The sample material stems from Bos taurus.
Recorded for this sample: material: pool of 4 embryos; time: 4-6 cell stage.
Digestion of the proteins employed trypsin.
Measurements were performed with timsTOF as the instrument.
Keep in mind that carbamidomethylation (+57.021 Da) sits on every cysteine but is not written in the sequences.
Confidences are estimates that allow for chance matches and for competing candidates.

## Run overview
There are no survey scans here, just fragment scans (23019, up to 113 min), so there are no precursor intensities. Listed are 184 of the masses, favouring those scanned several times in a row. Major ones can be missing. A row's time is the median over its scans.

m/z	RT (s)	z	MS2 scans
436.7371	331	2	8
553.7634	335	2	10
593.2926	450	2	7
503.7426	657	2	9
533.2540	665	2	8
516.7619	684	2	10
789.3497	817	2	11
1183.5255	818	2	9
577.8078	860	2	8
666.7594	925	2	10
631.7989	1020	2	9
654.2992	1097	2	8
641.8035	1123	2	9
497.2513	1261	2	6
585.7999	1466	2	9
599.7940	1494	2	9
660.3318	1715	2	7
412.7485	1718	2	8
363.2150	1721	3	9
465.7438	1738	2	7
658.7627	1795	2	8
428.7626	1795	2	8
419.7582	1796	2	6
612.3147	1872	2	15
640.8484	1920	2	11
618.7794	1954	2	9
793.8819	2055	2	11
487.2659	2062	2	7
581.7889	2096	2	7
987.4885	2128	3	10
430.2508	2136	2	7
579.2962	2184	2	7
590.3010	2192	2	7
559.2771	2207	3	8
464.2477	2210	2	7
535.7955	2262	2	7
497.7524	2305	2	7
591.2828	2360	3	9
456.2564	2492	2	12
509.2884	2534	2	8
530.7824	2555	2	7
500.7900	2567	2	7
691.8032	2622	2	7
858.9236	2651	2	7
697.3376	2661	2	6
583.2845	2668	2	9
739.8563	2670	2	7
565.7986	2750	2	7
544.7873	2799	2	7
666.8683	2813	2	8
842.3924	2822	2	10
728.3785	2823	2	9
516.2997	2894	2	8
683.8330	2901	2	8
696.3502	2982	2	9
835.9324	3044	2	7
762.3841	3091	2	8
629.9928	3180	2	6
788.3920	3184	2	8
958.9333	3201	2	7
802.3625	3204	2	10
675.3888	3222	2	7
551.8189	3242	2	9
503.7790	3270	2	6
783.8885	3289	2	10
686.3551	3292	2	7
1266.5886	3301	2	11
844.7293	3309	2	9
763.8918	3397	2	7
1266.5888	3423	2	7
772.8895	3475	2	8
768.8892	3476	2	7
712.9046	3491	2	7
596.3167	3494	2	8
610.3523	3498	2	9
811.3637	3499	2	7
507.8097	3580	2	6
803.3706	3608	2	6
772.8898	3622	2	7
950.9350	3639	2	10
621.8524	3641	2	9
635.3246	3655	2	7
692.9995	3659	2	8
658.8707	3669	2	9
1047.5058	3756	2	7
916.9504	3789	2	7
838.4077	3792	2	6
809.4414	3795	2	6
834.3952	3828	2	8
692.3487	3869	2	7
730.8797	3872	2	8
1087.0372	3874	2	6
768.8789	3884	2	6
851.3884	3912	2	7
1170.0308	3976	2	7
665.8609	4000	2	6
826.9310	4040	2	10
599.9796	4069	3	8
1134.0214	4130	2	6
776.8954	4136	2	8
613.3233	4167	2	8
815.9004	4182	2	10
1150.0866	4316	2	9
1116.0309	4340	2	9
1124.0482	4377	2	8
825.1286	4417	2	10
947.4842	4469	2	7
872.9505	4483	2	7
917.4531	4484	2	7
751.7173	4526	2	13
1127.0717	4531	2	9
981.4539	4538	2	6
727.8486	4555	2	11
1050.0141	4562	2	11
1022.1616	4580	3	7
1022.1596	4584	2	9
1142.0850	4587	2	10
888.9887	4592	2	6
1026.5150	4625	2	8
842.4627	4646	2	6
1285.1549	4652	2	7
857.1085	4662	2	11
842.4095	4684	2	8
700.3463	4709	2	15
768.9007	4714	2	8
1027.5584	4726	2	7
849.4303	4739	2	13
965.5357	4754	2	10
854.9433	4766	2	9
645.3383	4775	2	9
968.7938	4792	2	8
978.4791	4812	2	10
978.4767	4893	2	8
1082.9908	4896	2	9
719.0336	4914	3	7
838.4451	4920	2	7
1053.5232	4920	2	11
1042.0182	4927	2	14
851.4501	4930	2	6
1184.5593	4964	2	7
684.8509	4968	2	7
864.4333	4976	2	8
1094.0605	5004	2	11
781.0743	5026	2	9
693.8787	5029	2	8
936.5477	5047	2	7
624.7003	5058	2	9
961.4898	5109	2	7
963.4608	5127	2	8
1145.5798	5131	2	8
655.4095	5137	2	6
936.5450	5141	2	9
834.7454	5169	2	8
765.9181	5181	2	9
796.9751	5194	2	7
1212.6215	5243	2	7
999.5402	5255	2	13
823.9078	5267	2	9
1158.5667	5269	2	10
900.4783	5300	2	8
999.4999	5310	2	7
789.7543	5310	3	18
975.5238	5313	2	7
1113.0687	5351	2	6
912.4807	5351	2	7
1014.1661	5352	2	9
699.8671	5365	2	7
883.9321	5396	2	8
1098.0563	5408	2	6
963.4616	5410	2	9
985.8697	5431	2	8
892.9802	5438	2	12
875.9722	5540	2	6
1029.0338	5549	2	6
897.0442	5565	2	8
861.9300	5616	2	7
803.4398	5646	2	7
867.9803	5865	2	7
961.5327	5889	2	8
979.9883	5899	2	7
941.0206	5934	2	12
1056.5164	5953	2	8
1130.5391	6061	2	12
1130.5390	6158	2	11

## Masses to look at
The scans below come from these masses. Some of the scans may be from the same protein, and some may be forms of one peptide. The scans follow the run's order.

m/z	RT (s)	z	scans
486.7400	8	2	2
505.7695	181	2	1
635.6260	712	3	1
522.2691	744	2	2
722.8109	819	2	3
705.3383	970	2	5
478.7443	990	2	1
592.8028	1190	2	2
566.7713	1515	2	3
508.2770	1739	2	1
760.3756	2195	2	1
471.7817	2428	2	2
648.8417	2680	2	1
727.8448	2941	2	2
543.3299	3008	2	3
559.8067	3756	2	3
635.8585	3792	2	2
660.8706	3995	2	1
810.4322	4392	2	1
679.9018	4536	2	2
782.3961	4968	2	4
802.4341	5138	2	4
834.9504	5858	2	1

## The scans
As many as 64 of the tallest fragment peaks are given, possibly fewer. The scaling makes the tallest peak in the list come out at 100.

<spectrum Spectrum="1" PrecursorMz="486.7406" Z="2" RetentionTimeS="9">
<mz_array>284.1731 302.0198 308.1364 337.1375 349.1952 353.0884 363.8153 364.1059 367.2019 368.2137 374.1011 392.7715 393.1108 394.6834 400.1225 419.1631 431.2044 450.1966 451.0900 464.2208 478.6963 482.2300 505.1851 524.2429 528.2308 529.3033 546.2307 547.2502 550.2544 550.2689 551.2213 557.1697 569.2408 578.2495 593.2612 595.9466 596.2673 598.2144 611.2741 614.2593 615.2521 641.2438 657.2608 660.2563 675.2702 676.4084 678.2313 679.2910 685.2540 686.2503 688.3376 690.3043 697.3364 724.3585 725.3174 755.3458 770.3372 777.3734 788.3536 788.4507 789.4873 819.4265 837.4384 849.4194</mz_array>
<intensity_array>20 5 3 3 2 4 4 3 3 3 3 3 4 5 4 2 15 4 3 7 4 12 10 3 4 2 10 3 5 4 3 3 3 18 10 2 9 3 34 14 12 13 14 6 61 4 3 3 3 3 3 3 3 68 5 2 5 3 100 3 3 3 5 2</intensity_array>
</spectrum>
Shortlist:
* AILEDM(ox)HK	0.99
Peaks accounted for: 284.1731 y2 | 431.2044 y3 | 546.2307 y4 | 675.2702 y5 | 788.3536 y6 | 394.6834 y6(2+) | 482.2300 y4-CH4SO | 528.2308 y4-H2O | 611.2741 y5-CH4SO | 657.2608 y5-H2O | 724.3585 y6-CH4SO | 770.3372 y6-H2O | 837.4384 y7-CH4SO

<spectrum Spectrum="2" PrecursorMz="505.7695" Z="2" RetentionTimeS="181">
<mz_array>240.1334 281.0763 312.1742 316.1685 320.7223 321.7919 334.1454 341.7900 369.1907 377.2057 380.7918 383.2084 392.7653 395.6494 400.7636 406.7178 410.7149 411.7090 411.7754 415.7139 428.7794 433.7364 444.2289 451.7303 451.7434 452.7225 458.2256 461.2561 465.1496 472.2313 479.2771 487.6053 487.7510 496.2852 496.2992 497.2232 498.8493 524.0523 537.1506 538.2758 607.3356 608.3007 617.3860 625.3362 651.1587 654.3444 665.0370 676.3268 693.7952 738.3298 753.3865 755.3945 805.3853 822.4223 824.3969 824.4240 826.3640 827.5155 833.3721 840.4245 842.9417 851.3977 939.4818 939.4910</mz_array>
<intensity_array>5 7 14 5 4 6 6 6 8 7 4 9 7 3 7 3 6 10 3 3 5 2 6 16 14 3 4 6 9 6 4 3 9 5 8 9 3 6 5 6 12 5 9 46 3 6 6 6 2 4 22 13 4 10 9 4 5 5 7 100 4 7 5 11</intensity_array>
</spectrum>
Shortlist:
* AVSQELAHR	0.99
Peaks accounted for: 312.1742 y2 | 383.2084 y3 | 496.2992 y4 | 625.3362 y5 | 753.3865 y6 | 377.2057 y6(2+) | 840.4245 y7 | 939.4910 y8 | 479.2771 y4-NH3 | 607.3356 y5-H2O | 608.3007 y5-NH3 | 822.4223 y7-H2O | 411.7090 y7-H2O(2+) | 461.2561 y8-H2O(2+) | 240.1334 b3-H2O | 497.2232 b5-H2O

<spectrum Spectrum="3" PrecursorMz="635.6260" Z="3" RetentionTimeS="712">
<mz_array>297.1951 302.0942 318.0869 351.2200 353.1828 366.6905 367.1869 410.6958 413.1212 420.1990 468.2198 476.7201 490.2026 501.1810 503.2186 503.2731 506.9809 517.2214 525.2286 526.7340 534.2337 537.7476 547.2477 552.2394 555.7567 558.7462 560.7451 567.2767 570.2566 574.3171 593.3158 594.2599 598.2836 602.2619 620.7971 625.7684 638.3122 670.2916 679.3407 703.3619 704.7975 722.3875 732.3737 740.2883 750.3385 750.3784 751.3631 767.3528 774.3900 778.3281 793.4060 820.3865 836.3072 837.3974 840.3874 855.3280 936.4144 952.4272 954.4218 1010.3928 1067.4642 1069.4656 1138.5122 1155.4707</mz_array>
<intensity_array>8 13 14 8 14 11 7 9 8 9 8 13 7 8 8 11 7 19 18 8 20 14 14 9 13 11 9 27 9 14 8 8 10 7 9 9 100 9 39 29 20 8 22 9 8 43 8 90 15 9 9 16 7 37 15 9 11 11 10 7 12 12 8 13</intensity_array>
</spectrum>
Shortlist:
* LVHQNSASDDAEASM(ox)VSK	0.90
Peaks accounted for: 567.2767 y5 | 638.3122 y6 | 767.3528 y7 | 1155.4707 y11 | 778.3281 y15(2+) | 679.3407 b6 | 750.3784 b7 | 837.3974 b8 | 952.4272 b9 | 476.7201 b9(2+) | 1067.4642 b10 | 534.2337 b10(2+) | 1138.5122 b11 | 750.3385 y7-NH3 | 774.3900 y8-CH4SO | 574.3171 b5-H2O | 732.3737 b7-H2O | 366.6905 b7-H2O(2+) | 367.1869 b7-NH3(2+) | 820.3865 b8-NH3 | 410.6958 b8-NH3(2+) | 468.2198 b9-NH3(2+) | 525.2286 b10-H2O(2+) | 560.7451 b11-H2O(2+) | 625.7684 b12-NH3(2+) | 704.7975 b14-NH3(2+) | 722.3875 a7 | 302.0942 int. DDA

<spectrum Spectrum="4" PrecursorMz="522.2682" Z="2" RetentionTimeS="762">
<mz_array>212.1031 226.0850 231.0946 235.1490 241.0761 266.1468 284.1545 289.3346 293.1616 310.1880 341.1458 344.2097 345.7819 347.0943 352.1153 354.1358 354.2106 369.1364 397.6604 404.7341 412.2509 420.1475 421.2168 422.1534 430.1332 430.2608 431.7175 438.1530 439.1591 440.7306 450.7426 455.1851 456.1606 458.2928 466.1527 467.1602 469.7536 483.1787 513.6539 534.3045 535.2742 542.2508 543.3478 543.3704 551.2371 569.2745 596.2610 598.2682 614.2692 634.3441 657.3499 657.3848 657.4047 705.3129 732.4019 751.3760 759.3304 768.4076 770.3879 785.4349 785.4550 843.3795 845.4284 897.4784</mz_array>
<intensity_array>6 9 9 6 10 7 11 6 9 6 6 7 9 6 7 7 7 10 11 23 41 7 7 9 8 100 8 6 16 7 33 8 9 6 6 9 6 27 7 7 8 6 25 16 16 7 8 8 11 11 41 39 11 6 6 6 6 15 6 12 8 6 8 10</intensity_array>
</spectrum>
Shortlist:
* EEQNIPVSK	0.99
Peaks accounted for: 430.2608 y4 | 543.3478 y5 | 657.3848 y6 | 785.4349 y7 | 614.2692 b5 | 412.2509 y4-H2O | 768.4076 y7-NH3 | 241.0761 b2-H2O | 369.1364 b3-H2O | 483.1787 b4-H2O | 596.2610 b5-H2O | 231.0946 a2 | 266.1468 int. PVS-H2O | 284.1545 int. PVS

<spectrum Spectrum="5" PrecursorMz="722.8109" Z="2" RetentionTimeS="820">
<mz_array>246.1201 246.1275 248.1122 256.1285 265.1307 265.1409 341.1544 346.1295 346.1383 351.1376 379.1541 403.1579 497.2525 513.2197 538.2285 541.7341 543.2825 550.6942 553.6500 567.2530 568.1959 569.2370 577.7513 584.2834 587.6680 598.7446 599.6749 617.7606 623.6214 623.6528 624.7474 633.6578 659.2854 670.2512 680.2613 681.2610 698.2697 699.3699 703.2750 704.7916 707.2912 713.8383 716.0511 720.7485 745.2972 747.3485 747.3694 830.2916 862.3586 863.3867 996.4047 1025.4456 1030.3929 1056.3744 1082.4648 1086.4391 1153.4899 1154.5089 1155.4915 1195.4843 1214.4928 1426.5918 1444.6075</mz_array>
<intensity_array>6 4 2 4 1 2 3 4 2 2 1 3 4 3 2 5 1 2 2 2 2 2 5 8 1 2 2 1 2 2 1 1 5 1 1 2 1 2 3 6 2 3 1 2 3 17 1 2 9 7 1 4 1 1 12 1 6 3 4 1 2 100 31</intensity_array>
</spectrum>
Shortlist:
* QYAGYDYSHQGR	0.99
Peaks accounted for: 497.2525 y4 | 584.2834 y5 | 747.3485 y6 | 513.2197 y8(2+) | 541.7341 y9(2+) | 1153.4899 y10 | 698.2697 b6 | 567.2530 y5-NH3 | 346.1383 b3-NH3 | 403.1579 b4-NH3 | 680.2613 b6-H2O | 1444.6075 prec

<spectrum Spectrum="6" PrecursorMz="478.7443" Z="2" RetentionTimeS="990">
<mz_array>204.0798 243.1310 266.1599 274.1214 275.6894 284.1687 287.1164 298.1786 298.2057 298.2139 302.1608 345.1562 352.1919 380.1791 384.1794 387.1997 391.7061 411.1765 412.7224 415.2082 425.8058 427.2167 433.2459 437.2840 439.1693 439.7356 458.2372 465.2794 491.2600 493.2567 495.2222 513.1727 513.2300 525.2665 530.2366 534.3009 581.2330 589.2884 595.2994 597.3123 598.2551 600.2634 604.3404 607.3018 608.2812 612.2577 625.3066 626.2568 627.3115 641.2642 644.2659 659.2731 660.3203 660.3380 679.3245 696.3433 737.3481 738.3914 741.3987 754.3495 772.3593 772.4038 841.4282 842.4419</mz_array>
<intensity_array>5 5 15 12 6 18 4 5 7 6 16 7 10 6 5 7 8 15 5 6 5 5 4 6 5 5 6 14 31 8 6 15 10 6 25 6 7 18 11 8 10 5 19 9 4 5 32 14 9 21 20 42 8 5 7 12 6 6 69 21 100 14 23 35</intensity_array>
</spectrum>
Against scan 1, this peptide measures about 15.99 Da lighter. Shared peaks include scan 1's y2. Shifted by that mass: that scan's y3 to 415.2082, y4 to 530.2366, y5 to 659.2731, y6 to 772.3593.
Shortlist:
* AILEDMHK	0.98
Peaks accounted for: 284.1687 y2 | 415.2082 y3 | 530.2366 y4 | 659.2731 y5 | 772.3593 y6 | 298.2139 b3 | 266.1599 y2-H2O | 641.2642 y5-H2O | 754.3495 y6-H2O | 513.1727 int. EDMH

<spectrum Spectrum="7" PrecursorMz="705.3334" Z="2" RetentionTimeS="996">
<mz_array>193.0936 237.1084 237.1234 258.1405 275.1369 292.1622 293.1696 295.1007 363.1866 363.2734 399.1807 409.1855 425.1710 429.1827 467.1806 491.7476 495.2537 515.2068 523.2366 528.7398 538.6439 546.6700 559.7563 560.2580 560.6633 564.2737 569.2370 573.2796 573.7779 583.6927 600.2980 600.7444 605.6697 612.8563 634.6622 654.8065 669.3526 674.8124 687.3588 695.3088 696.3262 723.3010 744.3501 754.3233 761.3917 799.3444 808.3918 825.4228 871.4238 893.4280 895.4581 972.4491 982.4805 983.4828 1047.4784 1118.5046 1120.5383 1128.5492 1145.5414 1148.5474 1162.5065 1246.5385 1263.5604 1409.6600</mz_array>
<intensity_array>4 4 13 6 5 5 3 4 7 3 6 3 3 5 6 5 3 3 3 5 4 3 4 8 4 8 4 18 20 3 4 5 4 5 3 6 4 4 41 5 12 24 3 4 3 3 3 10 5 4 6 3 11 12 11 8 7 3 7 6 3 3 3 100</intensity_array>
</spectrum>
Shortlist:
* TYYSAHPGGISEK	0.99
Peaks accounted for: 363.1866 y3 | 687.3588 y7 | 895.4581 y9 | 982.4805 y10 | 491.7476 y10(2+) | 1145.5414 y11 | 573.2796 y11(2+) | 654.8065 y12(2+) | 515.2068 b4 | 723.3010 b6 | 1047.4784 b10 | 1263.5604 b12 | 258.1405 y2-H2O | 669.3526 y7-H2O | 564.2737 y11-H2O(2+) | 237.1234 a2 | 695.3088 a6 | 696.3262 prec-H2O(2+) | 1409.6600 prec | 573.7779 y11(2+) M+1 | 983.4828 y10 M+1

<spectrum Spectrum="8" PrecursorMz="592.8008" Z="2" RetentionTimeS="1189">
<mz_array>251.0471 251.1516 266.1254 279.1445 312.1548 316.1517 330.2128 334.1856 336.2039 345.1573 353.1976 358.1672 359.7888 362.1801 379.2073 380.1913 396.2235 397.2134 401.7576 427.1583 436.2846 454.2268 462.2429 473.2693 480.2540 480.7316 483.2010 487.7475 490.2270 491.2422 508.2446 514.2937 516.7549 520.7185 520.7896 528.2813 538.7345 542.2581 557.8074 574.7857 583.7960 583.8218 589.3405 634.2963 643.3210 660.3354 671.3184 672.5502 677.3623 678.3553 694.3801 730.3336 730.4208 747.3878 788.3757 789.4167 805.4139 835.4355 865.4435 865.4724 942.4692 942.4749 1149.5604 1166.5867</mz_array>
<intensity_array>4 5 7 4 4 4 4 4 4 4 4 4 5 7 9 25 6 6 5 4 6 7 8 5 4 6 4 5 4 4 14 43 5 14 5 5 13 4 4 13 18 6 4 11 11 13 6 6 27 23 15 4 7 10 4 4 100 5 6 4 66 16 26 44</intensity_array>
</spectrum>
Shortlist:
* ELHQYPLER	0.99
Peaks accounted for: 514.2937 y4 | 677.3623 y5 | 805.4139 y6 | 942.4749 y7 | 528.2813 y8(2+) | 380.1913 b3 | 508.2446 b4 | 671.3184 b5 | 660.3354 y5-NH3 | 788.3757 y6-NH3 | 362.1801 b3-H2O | 480.2540 a4 | 583.7960 prec-H2O(2+) | 379.2073 int. LHQ

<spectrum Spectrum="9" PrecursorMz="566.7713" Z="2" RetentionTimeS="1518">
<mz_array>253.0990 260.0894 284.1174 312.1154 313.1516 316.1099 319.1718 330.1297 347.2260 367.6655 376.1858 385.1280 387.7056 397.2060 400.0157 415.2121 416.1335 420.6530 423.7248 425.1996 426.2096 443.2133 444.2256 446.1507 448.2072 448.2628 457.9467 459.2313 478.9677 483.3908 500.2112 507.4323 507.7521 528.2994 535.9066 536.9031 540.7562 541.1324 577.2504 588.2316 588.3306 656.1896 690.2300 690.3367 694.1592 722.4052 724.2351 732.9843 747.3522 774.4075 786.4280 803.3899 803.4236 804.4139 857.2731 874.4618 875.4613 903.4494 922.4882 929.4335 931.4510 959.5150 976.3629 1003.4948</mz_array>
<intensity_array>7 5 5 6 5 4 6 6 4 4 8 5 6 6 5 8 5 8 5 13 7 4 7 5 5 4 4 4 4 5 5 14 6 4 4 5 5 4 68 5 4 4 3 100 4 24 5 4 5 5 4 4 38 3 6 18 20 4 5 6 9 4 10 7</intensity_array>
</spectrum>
Shortlist:
* EEALLEEGSR	0.99
Peaks accounted for: 319.1718 y3 | 448.2072 y4 | 577.2504 y5 | 690.3367 y6 | 803.4236 y7 | 874.4618 y8 | 1003.4948 y9 | 330.1297 b3 | 443.2133 b4 | 312.1154 b3-H2O | 425.1996 b4-H2O | 875.4613 y8 M+1

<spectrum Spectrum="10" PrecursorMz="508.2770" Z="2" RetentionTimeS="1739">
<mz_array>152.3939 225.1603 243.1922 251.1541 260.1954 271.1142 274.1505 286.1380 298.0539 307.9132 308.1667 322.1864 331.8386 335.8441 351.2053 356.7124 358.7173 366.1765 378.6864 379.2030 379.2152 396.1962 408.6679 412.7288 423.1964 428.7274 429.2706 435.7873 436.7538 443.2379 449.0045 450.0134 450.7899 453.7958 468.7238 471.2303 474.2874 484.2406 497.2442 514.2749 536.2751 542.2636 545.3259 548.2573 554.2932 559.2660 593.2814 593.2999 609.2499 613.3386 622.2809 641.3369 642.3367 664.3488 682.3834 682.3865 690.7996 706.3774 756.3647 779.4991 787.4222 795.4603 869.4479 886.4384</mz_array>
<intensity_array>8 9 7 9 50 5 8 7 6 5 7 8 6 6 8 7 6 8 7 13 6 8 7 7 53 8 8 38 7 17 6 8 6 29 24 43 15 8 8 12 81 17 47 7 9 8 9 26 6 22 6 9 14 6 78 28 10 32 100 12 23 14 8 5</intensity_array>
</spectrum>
Shortlist:
* YGIHAVDLK	0.99
Peaks accounted for: 260.1954 y2 | 474.2874 y4 | 545.3259 y5 | 682.3865 y6 | 795.4603 y7 | 471.2303 b4 | 542.2636 b5 | 641.3369 b6 | 756.3647 b7 | 378.6864 b7(2+) | 869.4479 b8 | 443.2379 a4 | 514.2749 a5 | 613.3386 a6 | 286.1380 int. AVD | 322.1864 int. IHA | 423.1964 int. HAVD

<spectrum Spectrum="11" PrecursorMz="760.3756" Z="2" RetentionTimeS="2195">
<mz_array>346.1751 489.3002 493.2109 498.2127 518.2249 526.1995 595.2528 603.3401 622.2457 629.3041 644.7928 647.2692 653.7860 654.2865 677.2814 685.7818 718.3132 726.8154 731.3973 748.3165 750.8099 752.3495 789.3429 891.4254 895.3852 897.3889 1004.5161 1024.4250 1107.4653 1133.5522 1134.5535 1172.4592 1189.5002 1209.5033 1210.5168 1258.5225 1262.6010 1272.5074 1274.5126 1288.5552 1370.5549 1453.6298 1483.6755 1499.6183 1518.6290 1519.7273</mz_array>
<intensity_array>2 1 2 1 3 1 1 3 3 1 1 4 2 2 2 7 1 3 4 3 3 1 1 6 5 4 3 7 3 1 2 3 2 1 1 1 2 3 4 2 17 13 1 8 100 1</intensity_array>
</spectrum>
Shortlist:
* GSIEELCQNQTIK	0.90
Peaks accounted for: 489.3002 y4 | 603.3401 y5 | 731.3973 y6 | 891.4254 y7 | 1004.5161 y8 | 1133.5522 y9 | 1262.6010 y10 | 629.3041 b6 | 789.3429 b7 | 498.2127 b5-H2O | 1519.7273 prec

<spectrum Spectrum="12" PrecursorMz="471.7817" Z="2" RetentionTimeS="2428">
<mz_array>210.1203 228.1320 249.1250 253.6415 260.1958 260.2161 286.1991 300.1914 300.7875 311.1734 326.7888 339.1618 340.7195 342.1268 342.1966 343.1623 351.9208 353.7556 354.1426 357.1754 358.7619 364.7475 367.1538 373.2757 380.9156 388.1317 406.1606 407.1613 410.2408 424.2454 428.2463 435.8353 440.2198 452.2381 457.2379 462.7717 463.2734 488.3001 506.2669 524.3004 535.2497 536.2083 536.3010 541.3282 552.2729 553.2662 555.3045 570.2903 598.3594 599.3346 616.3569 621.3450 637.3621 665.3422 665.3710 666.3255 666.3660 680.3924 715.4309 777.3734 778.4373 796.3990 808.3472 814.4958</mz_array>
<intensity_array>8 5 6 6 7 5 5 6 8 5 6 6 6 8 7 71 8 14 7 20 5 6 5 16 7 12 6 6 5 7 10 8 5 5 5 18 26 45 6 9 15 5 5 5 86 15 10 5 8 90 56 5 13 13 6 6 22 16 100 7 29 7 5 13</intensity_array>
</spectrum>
Shortlist:
* QVVQDLLK	0.99
Peaks accounted for: 260.1958 y2 | 373.2757 y3 | 488.3001 y4 | 616.3569 y5 | 715.4309 y6 | 814.4958 y7 | 228.1320 b2 | 570.2903 b5 | 598.3594 y5-H2O | 599.3346 y5-NH3 | 210.1203 b2-H2O | 552.2729 b5-H2O | 553.2662 b5-NH3 | 665.3710 b6-H2O | 778.4373 b7-H2O | 462.7717 prec-H2O(2+) | 463.2734 prec-NH3(2+) | 342.1966 int. DLL | 357.1754 int. QDL

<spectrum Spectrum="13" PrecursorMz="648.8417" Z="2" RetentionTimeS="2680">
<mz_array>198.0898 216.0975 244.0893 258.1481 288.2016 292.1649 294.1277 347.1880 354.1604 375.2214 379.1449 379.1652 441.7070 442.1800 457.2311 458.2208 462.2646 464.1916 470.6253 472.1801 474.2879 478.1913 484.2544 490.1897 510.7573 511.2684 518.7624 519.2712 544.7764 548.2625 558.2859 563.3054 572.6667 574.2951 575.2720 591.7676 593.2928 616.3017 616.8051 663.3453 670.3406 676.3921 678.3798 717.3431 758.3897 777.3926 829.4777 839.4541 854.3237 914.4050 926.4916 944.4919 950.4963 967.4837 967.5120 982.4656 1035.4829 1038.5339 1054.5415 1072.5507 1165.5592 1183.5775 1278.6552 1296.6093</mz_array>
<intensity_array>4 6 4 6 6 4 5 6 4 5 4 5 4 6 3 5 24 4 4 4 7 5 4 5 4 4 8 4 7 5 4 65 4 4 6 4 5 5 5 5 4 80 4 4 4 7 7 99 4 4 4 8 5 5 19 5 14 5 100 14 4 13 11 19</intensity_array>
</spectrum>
Shortlist:
* LESQYLTSSLR	0.99
Peaks accounted for: 288.2016 y2 | 462.2646 y4 | 563.3054 y5 | 676.3921 y6 | 839.4541 y7 | 967.5120 y8 | 484.2544 y8(2+) | 1054.5415 y9 | 1183.5775 y10 | 458.2208 b4 | 950.4963 y8-NH3 | 518.7624 y9-H2O(2+) | 519.2712 y9-NH3(2+) | 1165.5592 y10-H2O | 717.3431 b6-NH3 | 216.0975 int. SQ

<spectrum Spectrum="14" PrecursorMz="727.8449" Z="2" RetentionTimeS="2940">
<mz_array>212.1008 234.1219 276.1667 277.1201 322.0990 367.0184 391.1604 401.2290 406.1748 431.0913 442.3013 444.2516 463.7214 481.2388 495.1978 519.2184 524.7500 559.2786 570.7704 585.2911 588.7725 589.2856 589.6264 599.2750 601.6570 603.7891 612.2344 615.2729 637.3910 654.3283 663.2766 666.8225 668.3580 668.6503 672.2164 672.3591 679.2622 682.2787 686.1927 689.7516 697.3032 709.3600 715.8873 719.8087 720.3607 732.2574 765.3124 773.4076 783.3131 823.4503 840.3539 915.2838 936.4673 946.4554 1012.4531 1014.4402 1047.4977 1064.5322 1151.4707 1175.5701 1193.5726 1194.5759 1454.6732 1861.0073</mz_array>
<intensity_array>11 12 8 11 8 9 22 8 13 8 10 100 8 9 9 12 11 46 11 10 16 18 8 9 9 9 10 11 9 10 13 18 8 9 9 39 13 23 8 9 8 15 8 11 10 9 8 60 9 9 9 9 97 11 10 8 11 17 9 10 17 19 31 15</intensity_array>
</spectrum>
Shortlist:
* NFEQYTLDPATR	0.99
Peaks accounted for: 276.1667 y2 | 444.2516 y4 | 559.2786 y5 | 672.3591 y6 | 773.4076 y7 | 936.4673 y8 | 1064.5322 y9 | 1193.5726 y10 | 391.1604 b3 | 519.2184 b4 | 682.2787 b5 | 783.3131 b6 | 1047.4977 y9-NH3 | 1175.5701 y10-H2O | 588.7725 y10-NH3(2+) | 765.3124 b6-H2O | 234.1219 a2 | 1454.6732 prec | 1194.5759 y10 M+1

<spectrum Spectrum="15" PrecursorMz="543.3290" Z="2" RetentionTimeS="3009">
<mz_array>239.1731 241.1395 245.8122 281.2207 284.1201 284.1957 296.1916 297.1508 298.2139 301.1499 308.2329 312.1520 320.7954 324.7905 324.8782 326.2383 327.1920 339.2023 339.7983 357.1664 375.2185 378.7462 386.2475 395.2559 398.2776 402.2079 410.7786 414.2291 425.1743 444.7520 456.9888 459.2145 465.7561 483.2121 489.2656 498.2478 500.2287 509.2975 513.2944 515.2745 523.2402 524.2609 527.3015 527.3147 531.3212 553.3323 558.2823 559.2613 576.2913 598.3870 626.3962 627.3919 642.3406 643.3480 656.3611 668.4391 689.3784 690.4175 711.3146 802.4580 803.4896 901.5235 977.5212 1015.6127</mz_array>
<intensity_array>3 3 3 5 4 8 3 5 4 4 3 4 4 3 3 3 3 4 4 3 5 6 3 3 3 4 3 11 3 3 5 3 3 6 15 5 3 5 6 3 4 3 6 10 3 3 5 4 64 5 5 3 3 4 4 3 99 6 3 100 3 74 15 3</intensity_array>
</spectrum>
Shortlist:
* ALVLISNVEK	0.99
Peaks accounted for: 375.2185 y3 | 489.2656 y4 | 576.2913 y5 | 689.3784 y6 | 802.4580 y7 | 901.5235 y8 | 284.1957 b3 | 558.2823 y5-H2O | 559.2613 y5-NH3 | 301.1499 int. SNV | 326.2383 int. LVL | 414.2291 int. ISNV

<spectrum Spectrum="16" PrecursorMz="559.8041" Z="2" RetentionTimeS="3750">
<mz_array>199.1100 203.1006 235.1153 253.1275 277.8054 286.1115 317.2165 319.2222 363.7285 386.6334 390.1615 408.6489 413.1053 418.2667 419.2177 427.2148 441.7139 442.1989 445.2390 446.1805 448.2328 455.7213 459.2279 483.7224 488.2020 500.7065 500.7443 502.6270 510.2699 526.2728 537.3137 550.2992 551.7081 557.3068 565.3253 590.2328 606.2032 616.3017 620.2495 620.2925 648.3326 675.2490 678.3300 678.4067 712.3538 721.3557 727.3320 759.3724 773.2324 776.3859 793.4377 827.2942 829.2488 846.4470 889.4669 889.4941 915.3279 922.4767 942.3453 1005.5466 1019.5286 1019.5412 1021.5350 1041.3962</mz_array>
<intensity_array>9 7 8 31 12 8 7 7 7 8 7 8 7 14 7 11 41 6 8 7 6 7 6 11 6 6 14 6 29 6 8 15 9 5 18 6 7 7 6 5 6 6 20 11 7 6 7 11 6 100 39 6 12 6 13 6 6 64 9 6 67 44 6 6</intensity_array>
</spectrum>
Shortlist:
* VPEDLFTGLK	0.99
Peaks accounted for: 317.2165 y3 | 418.2667 y4 | 565.3253 y5 | 678.4067 y6 | 793.4377 y7 | 922.4767 y8 | 1019.5412 y9 | 510.2699 y9(2+)

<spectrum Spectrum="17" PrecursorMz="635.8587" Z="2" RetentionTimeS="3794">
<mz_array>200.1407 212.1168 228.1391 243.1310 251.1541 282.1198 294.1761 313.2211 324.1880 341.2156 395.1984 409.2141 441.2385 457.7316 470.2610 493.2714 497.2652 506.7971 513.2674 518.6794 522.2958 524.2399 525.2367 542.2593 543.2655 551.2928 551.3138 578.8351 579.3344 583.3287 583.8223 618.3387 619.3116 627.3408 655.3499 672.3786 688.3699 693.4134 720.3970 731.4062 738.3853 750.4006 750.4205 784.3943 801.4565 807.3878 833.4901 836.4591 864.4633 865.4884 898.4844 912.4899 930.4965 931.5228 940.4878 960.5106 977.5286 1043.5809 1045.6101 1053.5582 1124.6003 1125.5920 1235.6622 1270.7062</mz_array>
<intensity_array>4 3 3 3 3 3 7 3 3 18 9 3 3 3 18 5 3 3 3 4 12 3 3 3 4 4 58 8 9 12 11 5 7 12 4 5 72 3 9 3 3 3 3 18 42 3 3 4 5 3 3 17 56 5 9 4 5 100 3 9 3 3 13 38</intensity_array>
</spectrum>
Shortlist:
* NLLEIHGSLFK	0.99
Peaks accounted for: 294.1761 y2 | 551.3138 y5 | 688.3699 y6 | 801.4565 y7 | 930.4965 y8 | 1043.5809 y9 | 522.2958 y9(2+) | 578.8351 y10(2+) | 341.2156 b3 | 470.2610 b4 | 720.3970 b6 | 977.5286 b9 | 1124.6003 b10 | 912.4899 y8-H2O | 324.1880 b3-NH3 | 960.5106 b9-NH3 | 200.1407 a2 | 313.2211 a3 | 627.3408 prec-NH3(2+) | 1270.7062 prec | 243.1310 int. LE | 282.1198 int. HGS | 395.1984 int. IHGS | 493.2714 int. LEIH | 579.3344 y10(2+) M+1

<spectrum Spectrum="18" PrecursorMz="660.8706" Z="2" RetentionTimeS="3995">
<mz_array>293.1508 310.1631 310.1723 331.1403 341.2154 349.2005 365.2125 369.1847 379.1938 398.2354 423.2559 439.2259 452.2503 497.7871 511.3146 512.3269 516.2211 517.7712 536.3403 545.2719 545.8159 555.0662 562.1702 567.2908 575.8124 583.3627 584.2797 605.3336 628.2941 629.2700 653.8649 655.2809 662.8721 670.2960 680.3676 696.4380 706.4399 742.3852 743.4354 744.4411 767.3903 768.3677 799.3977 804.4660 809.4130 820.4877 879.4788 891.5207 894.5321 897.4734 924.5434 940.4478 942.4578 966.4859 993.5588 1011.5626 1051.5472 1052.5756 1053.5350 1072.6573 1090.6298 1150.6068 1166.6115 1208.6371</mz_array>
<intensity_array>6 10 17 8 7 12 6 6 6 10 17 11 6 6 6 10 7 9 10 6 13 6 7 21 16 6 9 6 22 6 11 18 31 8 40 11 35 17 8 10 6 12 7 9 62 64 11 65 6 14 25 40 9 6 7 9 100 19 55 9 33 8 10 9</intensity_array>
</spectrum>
Shortlist:
* LGVCANGLLIYK	0.99
Peaks accounted for: 310.1723 y2 | 423.2559 y3 | 536.3403 y4 | 706.4399 y6 | 820.4877 y7 | 891.5207 y8 | 1051.5472 y9 | 1150.6068 y10 | 575.8124 y10(2+) | 1011.5626 b10 | 293.1508 y2-NH3 | 517.7712 y9-NH3(2+) | 567.2908 y10-NH3(2+) | 655.2809 b7-NH3 | 767.3903 b8-H2O | 768.3677 b8-NH3 | 993.5588 b10-H2O | 331.1403 int. VCA | 398.2354 int. NGLL

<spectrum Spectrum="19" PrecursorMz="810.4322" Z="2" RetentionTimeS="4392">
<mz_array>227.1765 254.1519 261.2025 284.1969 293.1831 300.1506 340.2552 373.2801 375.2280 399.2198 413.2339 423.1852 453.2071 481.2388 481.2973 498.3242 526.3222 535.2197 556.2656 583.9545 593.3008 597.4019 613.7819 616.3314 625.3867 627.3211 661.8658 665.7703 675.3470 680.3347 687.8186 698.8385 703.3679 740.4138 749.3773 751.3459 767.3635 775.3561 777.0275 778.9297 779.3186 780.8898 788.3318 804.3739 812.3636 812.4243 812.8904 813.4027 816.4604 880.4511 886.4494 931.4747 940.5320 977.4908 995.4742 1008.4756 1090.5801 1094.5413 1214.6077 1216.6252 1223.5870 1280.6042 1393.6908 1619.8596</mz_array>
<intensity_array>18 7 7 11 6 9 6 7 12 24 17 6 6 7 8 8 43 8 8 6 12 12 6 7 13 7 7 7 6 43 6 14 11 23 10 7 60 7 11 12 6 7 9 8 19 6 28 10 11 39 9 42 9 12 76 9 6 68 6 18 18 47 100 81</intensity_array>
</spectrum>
Shortlist:
* LLLGEVDLSSM(ox)ASIR	0.99
Peaks accounted for: 375.2280 y3 | 593.3008 y5 | 680.3347 y6 | 767.3635 y7 | 880.4511 y8 | 995.4742 y9 | 1094.5413 y10 | 1223.5870 y11 | 1280.6042 y12 | 1393.6908 y13 | 227.1765 b2 | 340.2552 b3 | 526.3222 b5 | 625.3867 b6 | 740.4138 b7 | 940.5320 b9 | 703.3679 y7-CH4SO | 931.4747 y9-CH4SO | 498.3242 a5 | 1619.8596 prec | 284.1969 int. LLG | 300.1506 int. LGE | 399.2198 int. LGEV | 413.2339 int. LLGE

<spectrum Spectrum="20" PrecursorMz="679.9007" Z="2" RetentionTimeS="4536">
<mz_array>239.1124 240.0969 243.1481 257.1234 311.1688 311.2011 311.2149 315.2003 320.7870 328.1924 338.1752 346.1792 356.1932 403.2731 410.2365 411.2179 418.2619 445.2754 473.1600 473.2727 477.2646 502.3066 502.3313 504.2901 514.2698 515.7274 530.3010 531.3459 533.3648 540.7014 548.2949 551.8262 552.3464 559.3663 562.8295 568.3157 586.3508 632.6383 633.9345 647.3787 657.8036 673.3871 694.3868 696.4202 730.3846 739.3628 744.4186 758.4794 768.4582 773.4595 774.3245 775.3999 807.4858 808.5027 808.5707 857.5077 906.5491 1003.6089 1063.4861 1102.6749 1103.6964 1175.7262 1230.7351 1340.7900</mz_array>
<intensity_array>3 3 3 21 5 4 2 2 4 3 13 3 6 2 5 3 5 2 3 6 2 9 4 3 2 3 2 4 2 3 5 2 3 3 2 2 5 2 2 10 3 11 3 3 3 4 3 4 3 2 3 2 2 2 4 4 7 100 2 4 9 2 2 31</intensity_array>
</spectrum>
Shortlist:
* QGAVPVLYLSLAK	0.99
Peaks accounted for: 418.2619 y4 | 531.3459 y5 | 807.4858 y7 | 906.5491 y8 | 1003.6089 y9 | 502.3066 y9(2+) | 1102.6749 y10 | 1230.7351 y12 | 257.1234 b3 | 356.1932 b4 | 445.2754 y8-NH3(2+) | 239.1124 b3-H2O | 240.0969 b3-NH3 | 338.1752 b4-H2O | 647.3787 b7-H2O | 328.1924 a4 | 473.2727 int. PVLY | 477.2646 int. LYLS | 586.3508 int. PVLYL | 673.3871 int. PVLYLS

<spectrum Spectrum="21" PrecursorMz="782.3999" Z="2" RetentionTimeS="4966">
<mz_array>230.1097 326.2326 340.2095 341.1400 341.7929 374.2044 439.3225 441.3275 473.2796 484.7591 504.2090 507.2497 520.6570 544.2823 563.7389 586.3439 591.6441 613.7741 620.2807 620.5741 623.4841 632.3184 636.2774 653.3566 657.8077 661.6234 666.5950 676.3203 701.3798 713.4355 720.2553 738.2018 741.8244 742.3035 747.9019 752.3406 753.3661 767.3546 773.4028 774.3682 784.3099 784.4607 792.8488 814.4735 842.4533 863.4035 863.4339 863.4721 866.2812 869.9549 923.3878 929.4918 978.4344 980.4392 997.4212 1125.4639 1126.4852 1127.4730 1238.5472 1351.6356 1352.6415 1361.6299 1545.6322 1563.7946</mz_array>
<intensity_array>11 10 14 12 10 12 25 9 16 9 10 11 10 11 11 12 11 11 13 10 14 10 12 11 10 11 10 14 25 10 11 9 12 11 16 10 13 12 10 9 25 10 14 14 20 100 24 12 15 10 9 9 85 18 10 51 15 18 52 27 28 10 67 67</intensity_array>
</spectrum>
Shortlist:
* LVILM(ox)DPFEDDLK	0.90
Peaks accounted for: 863.4035 y7 | 978.4344 y8 | 1125.4639 y9 | 1238.5472 y10 | 1351.6356 y11 | 676.3203 y11(2+) | 439.3225 b4 | 701.3798 b6 | 374.2044 int. ILM(ox) | 1352.6415 y11 M+1

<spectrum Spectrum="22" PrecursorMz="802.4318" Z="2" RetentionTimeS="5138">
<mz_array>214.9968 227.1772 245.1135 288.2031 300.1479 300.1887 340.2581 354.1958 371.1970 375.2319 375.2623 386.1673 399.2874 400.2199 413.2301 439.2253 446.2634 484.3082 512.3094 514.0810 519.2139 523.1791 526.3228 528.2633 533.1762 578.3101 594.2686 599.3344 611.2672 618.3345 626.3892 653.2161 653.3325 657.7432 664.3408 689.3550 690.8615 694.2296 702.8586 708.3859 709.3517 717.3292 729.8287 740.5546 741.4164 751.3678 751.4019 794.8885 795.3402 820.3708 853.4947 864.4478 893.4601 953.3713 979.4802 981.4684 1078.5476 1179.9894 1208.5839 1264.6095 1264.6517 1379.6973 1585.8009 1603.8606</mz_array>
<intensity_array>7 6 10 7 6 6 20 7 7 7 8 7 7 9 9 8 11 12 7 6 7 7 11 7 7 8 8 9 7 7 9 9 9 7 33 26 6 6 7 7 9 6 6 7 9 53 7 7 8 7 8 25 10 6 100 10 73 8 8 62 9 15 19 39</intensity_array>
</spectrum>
Against scan 19, the neutral mass is about 16.00 Da lighter. Recurring here: scan 19's b2, b3, b5 and y3. Moved by the same mass: that scan's y6 to 664.3408, y7 to 751.3678, y8 to 864.4478, y9 to 979.4802, y10 to 1078.5476.
Shortlist:
* LLLGEVDLSSMASIR	0.99
Peaks accounted for: 288.2031 y2 | 375.2319 y3 | 446.2634 y4 | 664.3408 y6 | 751.3678 y7 | 864.4478 y8 | 979.4802 y9 | 1078.5476 y10 | 1264.6095 y12 | 689.3550 y13(2+) | 227.1772 b2 | 340.2581 b3 | 526.3228 b5 | 853.4947 b8 | 1603.8606 prec

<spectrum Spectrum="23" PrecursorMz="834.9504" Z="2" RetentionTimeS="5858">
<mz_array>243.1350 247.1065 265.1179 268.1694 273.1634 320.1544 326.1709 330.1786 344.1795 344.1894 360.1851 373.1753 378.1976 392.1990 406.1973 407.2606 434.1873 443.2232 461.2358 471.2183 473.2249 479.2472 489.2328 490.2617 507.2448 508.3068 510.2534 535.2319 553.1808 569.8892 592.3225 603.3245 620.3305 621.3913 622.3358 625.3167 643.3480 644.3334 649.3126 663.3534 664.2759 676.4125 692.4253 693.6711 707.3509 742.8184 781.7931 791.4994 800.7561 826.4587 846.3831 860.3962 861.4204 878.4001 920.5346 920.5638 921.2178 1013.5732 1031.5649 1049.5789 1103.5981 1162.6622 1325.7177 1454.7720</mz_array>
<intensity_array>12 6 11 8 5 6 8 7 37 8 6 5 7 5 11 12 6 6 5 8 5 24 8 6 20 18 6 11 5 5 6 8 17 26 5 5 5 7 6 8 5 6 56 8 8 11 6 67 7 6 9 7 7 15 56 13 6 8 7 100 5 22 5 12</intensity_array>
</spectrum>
Shortlist:
* YQLSKDGQQLTLFK	0.90
Peaks accounted for: 407.2606 y3 | 508.3068 y4 | 621.3913 y5 | 620.3305 b5

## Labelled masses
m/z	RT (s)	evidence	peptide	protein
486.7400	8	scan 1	AILEDM(ox)HK	ACSL5
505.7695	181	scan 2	AVSQELAHR	Uncharacterized LOC507942 (A0A3Q1LUA6)
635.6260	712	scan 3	LVHQNSASDDAEASM(ox)VSK	Cullin-1 (A0AAA9TP30)
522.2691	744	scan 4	EEQNIPVSK	OVCH1
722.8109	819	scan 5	QYAGYDYSHQGR	YIPF5
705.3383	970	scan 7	TYYSAHPGGISEK	OVCH1
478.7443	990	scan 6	AILEDMHK	ACSL5
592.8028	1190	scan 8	ELHQYPLER	MICAL2
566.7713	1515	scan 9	EEALLEEGSR	MTMR3
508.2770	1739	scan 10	YGIHAVDLK	OVCH1
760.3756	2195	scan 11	GSIEELCQNQTIK	ACSL5
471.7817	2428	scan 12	QVVQDLLK	OSBPL1A
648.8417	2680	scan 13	LESQYLTSSLR	MTMR3
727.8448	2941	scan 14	NFEQYTLDPATR	MICAL2
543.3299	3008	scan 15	ALVLISNVEK	ACSL5
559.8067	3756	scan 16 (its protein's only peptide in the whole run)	VPEDLFTGLK	TTC1 (rests on one peptide)
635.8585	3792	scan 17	NLLEIHGSLFK	SIRT5
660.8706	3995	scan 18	LGVCANGLLIYK	EPB41L2
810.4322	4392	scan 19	LLLGEVDLSSM(ox)ASIR	Uncharacterized LOC507942 (A0A3Q1LUA6)
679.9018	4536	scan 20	QGAVPVLYLSLAK	Uncharacterized LOC507942 (A0A3Q1LUA6)
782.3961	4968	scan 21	LVILM(ox)DPFEDDLK	ACSL5
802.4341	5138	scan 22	LLLGEVDLSSMASIR	Uncharacterized LOC507942 (A0A3Q1LUA6)
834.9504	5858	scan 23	YQLSKDGQQLTLFK	SLC25A22

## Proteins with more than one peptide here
- Scans 1, 6, 11, 15 and 21: 4 peptides of Long-chain-fatty-acid--CoA ligase (ACSL5, A0AAA9U1A1). These scans cover residues 224-233, 241-253, 637-649 and 651-658 of its 716 residues.
- Scans 2, 19, 20 and 22: 3 peptides of Uncharacterized LOC507942 (MGC152281, A0A3Q1LUA6). These scans cover residues 64-72, 102-116 and 272-284 of its 330 residues.
- Scans 4, 7 and 10: 3 peptides of Granzyme M (OVCH1, F1N5F0). These scans cover residues 37-45, 127-135 and 507-519 of its 1315 residues.
- Scans 8 and 14: 2 peptides of [F-actin]-monooxygenase MICAL2 (MICAL2, F1MF74). These scans cover residues 459-470 and 492-500 of its 1865 residues.
- Scans 9 and 13: 2 peptides of phosphatidylinositol-3,5-bisphosphate 3-phosphatase (MTMR3, A0A3Q1MNY6). These scans cover residues 716-725 and 1050-1060 of its 1201 residues.